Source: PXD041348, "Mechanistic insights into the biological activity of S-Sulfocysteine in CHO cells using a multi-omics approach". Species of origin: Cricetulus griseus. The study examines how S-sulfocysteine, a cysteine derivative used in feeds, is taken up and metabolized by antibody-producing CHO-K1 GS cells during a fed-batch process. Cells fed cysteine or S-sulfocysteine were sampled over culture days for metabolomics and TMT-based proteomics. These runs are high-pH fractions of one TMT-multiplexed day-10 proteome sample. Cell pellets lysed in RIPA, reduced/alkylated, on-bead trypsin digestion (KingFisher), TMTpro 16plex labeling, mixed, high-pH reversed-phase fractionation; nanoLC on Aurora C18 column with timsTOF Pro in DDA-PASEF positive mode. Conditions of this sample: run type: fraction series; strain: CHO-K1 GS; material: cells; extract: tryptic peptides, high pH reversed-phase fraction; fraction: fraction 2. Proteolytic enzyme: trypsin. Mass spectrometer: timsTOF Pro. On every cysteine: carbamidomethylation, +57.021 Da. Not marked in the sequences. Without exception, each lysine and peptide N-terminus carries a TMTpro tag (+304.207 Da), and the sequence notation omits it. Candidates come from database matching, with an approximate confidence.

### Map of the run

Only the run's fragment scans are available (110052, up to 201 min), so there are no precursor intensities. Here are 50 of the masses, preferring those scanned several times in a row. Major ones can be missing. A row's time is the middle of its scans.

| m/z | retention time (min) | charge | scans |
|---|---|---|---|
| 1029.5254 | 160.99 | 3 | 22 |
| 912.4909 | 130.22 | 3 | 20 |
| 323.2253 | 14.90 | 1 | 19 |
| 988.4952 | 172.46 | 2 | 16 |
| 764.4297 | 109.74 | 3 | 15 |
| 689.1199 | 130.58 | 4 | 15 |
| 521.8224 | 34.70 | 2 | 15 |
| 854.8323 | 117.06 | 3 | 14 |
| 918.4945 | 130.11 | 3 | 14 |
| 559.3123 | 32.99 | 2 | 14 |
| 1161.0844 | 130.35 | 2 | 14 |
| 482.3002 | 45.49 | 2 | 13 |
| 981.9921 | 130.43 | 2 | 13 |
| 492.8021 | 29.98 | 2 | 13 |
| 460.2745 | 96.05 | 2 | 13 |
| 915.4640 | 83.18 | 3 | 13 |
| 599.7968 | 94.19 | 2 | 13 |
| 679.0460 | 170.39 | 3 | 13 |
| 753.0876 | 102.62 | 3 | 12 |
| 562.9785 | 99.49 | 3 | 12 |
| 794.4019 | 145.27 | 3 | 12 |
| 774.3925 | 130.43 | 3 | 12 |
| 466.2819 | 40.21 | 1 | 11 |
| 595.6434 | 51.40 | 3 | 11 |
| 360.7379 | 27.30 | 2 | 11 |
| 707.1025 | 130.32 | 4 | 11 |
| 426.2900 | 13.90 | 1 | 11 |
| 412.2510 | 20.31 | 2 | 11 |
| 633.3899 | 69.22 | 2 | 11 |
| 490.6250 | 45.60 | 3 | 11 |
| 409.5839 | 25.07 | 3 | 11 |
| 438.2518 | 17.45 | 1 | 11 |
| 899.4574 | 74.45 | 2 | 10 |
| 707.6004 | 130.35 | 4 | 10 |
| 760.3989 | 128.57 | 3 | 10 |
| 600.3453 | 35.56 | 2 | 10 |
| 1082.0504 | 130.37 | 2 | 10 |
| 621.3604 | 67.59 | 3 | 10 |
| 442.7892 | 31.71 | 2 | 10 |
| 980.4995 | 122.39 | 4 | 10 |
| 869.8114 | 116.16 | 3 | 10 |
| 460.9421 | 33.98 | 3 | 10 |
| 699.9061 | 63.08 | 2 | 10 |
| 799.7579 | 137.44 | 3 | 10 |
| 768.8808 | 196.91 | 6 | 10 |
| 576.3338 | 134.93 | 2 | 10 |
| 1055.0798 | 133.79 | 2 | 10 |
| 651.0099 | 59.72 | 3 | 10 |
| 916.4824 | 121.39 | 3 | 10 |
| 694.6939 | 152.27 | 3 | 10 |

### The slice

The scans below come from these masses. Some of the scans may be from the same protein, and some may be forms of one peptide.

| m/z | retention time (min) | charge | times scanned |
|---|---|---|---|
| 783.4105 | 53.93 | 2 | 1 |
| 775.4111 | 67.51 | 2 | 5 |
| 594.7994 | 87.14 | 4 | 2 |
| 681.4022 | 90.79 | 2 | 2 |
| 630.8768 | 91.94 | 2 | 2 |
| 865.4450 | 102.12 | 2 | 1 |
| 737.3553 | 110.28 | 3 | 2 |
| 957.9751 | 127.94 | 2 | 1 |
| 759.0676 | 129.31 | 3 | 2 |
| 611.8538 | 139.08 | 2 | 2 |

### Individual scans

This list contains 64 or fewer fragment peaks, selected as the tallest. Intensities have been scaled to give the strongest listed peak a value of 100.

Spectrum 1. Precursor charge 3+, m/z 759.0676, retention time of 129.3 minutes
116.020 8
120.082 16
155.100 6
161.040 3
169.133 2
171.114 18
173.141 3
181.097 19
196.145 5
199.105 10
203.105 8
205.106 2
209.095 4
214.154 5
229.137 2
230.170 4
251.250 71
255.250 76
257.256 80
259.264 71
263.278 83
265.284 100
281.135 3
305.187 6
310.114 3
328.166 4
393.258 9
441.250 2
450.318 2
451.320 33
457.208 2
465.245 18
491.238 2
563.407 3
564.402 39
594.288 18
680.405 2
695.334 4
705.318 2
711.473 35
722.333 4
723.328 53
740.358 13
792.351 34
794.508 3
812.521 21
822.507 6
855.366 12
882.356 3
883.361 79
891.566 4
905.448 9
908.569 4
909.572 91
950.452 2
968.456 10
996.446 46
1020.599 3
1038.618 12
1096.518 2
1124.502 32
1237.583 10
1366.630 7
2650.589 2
Candidates, best first:
#1 CEECIQLEPTFIK	confident
Protein: Stress-induced-phosphoprotein 1 (STIP1, O54981)
Peak assignments:
120.082: immonium F
451.320: y1
465.245: b1
564.402: y2
594.288: b2
695.334: a3
705.318: b3-H2O
711.473: y3
723.328: b3
794.508: y4-H2O
812.521: y4
855.366: a4
883.361: b4
891.566: y5-H2O
909.572: y5
968.456: a5
996.446: b5
1020.599: y6-H2O
1038.618: y6
1124.502: b6
1237.583: b7
1366.630: b8

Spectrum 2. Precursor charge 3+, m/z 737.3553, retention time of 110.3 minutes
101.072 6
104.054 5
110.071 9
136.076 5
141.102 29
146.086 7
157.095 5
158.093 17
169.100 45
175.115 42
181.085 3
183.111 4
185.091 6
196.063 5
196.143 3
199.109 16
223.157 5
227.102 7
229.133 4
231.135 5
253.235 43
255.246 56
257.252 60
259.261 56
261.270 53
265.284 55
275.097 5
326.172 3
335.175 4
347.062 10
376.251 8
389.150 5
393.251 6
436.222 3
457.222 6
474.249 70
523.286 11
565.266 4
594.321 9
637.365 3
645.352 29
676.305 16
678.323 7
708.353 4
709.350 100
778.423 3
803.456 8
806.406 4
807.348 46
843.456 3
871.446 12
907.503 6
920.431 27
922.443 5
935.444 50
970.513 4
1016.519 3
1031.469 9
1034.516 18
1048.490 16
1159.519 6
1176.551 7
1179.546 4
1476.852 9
Candidates, best first:
#1 AM[+15.9949]ADPEVQQIMSDPAMR	confident
Protein: Stress-induced-phosphoprotein 1 (STIP1, O54981)
Peak assignments:
101.072: immonium Q
104.054: immonium M
158.093: y1-NH3
326.172: internal PEV
376.251: b1
457.222: y4-NH3
474.249: y4
523.286: b2
594.321: b3
645.352: b4-CH4SO
676.305: y6
709.350: b4
806.406: b5
807.348: y7
871.446: b6-CH4SO
920.431: y8
935.444: b6
970.513: b7-CH4SO
1031.469: y9-NH3
1034.516: b7
1048.490: y9
1159.519: y10-NH3
1176.551: y10

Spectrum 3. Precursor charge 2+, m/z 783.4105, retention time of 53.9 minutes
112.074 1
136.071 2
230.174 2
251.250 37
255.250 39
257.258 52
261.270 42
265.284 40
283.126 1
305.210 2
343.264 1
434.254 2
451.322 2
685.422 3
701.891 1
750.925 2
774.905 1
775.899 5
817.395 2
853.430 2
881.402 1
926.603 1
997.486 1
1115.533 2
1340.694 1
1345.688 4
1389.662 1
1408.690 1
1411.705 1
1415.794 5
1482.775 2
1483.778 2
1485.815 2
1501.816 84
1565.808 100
Candidates, best first:
#1 EM[+15.9949]GNEAYK	fairly confident
Protein: Stress-induced-phosphoprotein 1 (STIP1, O54981)
Peak assignments:
434.254: b1
451.322: y1
685.422: y3
774.905: precursor-NH3 2+
881.402: b5
1115.533: y7-NH3
1565.808: precursor

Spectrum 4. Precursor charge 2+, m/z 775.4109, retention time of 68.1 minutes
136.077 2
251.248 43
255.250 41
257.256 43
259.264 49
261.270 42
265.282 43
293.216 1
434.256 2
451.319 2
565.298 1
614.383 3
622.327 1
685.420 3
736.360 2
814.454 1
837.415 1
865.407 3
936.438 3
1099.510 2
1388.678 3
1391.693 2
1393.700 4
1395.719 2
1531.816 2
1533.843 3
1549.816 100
Relative to scan 3, the neutral mass is about 16.00 Da lighter. Shared peaks include that scan's b1, y1 and y3. Moved by the same mass: scan 3's b5 to 865.407.
Candidates, best first:
#1 EMGNEAYK	fairly confident
Protein: Stress-induced-phosphoprotein 1 (STIP1, O54981)
Peak assignments:
136.077: immonium Y
434.256: b1
451.319: y1
565.298: b2
614.383: y2
622.327: b3
685.420: y3
736.360: b4
814.454: y4
837.415: a5
865.407: b5
936.438: b6
1099.510: b7
1549.816: precursor

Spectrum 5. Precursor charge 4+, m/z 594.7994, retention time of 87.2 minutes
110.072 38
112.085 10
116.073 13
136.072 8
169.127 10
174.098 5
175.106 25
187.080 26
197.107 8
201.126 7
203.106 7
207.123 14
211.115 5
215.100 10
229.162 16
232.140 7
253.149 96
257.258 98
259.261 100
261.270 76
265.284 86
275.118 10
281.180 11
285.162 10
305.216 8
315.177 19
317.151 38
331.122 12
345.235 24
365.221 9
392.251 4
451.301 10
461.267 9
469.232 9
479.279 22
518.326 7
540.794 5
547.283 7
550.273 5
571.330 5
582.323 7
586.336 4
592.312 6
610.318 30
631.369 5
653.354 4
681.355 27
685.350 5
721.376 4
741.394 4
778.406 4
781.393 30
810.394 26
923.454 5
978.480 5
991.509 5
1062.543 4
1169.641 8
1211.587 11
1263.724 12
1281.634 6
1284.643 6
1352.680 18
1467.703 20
Candidates, best first:
#1 SSMAEVDAAMAARPHSIDGR	confident
Protein: Heterogeneous nuclear ribonucleoproteins A2/B1 (Hnrnpa2b1, A0A8C2MXI6)
Peak assignments:
110.072: immonium H
232.140: y2
305.216: tag ion
392.251: b1
461.267: b2-H2O
479.279: b2
547.283: y5
582.323: a3
592.312: b3-H2O
610.318: b3
681.355: b4
781.393: y7
810.394: b5
991.509: y9-NH3
1062.543: y10-NH3
1281.634: y12
1352.680: y13
1467.703: y14

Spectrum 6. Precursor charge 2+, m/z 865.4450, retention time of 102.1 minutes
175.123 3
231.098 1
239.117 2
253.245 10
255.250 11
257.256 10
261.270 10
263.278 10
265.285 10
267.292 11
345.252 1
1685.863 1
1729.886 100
Candidates, best first:
#1 GGLSFETTEESLR	tentative
Protein: Heterogeneous nuclear ribonucleoproteins A2/B1 (Hnrnpa2b1, A0A8C2MXI6), if the peptide is right
Peak assignments:
1729.886: precursor

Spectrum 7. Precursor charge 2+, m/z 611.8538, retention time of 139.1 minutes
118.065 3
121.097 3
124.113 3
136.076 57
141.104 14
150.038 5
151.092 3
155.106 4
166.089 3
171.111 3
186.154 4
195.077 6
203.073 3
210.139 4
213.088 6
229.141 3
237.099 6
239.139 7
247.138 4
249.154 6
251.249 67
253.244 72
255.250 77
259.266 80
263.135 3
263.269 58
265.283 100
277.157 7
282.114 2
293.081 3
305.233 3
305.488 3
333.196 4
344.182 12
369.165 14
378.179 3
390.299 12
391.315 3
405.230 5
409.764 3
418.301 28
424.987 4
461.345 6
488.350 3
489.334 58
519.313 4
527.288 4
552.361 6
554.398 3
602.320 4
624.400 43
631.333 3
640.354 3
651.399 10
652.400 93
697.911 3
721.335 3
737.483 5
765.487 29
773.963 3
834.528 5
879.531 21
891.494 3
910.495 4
Candidates, best first:
#1 LAYINPDL	fairly confident
Protein: Stress-induced-phosphoprotein 1 (STIP1, O54981)
Peak assignments:
136.076: immonium Y
344.182: y3
390.299: a1
418.301: b1
461.345: a2
489.334: b2
624.400: a3
652.400: b3
765.487: b4
879.531: b5

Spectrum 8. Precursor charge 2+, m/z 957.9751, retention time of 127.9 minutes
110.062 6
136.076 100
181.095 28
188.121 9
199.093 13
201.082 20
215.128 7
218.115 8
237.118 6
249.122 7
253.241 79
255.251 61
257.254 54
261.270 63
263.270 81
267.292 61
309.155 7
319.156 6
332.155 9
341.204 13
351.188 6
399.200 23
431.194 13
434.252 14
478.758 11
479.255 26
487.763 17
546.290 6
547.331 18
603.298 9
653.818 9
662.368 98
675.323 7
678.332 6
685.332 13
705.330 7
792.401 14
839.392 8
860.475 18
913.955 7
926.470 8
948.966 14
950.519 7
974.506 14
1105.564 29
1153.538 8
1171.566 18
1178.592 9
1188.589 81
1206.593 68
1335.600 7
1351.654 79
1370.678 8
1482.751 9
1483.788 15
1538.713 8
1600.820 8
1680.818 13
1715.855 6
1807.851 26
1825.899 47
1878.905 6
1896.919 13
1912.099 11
Candidates, best first:
#1 ELDPTNMTYITNQA	confident
Protein: Stress-induced-phosphoprotein 1 (STIP1, O54981)
Peak assignments:
136.076: immonium Y
218.115: y2
332.155: y3
434.252: b1
546.290: y5
547.331: b2
662.368: b3
792.401: y7-H2O
860.475: b5
948.966: precursor-H2O 2+
974.506: b6
1105.564: b7
1188.589: b8-H2O
1206.593: b8
1351.654: b9-H2O
1482.751: b10
1680.818: b12-NH3
1807.851: b13-H2O
1825.899: b13

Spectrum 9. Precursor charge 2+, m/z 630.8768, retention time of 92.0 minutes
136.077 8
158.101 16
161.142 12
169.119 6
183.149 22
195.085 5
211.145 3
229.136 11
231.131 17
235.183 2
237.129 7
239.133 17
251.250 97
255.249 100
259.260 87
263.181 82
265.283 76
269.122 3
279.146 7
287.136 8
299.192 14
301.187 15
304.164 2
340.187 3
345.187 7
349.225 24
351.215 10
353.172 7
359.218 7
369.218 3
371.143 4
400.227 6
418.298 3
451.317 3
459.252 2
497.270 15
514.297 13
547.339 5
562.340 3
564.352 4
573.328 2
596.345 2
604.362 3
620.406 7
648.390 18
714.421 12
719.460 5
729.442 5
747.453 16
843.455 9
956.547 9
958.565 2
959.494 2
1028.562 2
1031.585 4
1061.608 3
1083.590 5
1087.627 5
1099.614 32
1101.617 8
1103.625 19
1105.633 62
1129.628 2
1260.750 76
Candidates, best first:
#1 LETVPLER	tentative
Protein: Heterogeneous nuclear ribonucleoproteins A2/B1 (Hnrnpa2b1, A0A8C2MXI6), if the peptide is right
Peak assignments:
287.136: y2-NH3
304.164: y2
418.298: b1
497.270: y4-NH3
514.297: y4
547.339: b2
596.345: y5-NH3
648.390: b3
714.421: y6
719.460: a4
729.442: b4-H2O
747.453: b4
843.455: y7
1260.750: precursor

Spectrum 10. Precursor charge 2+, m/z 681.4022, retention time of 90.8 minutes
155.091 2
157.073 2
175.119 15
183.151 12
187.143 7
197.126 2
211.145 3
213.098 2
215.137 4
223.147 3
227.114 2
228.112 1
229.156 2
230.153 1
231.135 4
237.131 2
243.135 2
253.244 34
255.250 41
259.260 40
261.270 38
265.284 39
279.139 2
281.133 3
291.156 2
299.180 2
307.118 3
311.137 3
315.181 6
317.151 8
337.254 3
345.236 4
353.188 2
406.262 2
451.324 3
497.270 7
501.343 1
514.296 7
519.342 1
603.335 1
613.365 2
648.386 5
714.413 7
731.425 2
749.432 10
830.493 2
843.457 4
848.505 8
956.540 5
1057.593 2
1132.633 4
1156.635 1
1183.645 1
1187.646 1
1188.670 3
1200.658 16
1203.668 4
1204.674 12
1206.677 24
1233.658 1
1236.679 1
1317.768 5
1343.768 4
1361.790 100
Candidates, best first:
#1 TLETVPLER	fairly confident
Protein: Heterogeneous nuclear ribonucleoproteins A2/B1 (Hnrnpa2b1, A0A8C2MXI6)
Peak assignments:
175.119: y1
406.262: b1
497.270: y4-NH3
514.296: y4
519.342: b2
613.365: y5
648.386: b3
714.413: y6
731.425: b4-H2O
749.432: b4
830.493: b5-H2O
843.457: y7
848.505: b5
956.540: y8
1361.790: precursor

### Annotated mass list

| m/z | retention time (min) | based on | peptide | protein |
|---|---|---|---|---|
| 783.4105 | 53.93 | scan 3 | EM[+15.9949]GNEAYK | STIP1 |
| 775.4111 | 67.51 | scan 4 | EMGNEAYK | STIP1 |
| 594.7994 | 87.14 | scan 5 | SSMAEVDAAMAARPHSIDGR | Hnrnpa2b1 |
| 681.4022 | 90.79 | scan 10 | TLETVPLER | Hnrnpa2b1 |
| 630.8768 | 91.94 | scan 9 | LETVPLER (uncertain) | Hnrnpa2b1, if the peptide is right |
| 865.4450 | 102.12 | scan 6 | GGLSFETTEESLR (uncertain) | Hnrnpa2b1, if the peptide is right |
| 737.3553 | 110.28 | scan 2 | AM[+15.9949]ADPEVQQIMSDPAMR | STIP1 |
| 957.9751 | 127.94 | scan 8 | ELDPTNMTYITNQA | STIP1 |
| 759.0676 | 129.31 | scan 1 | CEECIQLEPTFIK | STIP1 |
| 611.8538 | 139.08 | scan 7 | LAYINPDL | STIP1 |

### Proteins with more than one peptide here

- Scans 1, 2, 3, 4, 7 and 8: 5 peptides of Stress-induced-phosphoprotein 1 (STIP1, O54981). These scans cover residues 230-237, 253-266, 352-359, 417-429 and 489-505 of its 543 residues.
- Scans 5 and 10: 2 peptides of Heterogeneous nuclear ribonucleoproteins A2/B1 (Hnrnpa2b1, A0A8C2MXI6). These scans cover residues 4-12 and 70-89 of its 353 residues. Scans 6 and 9 may belong here too.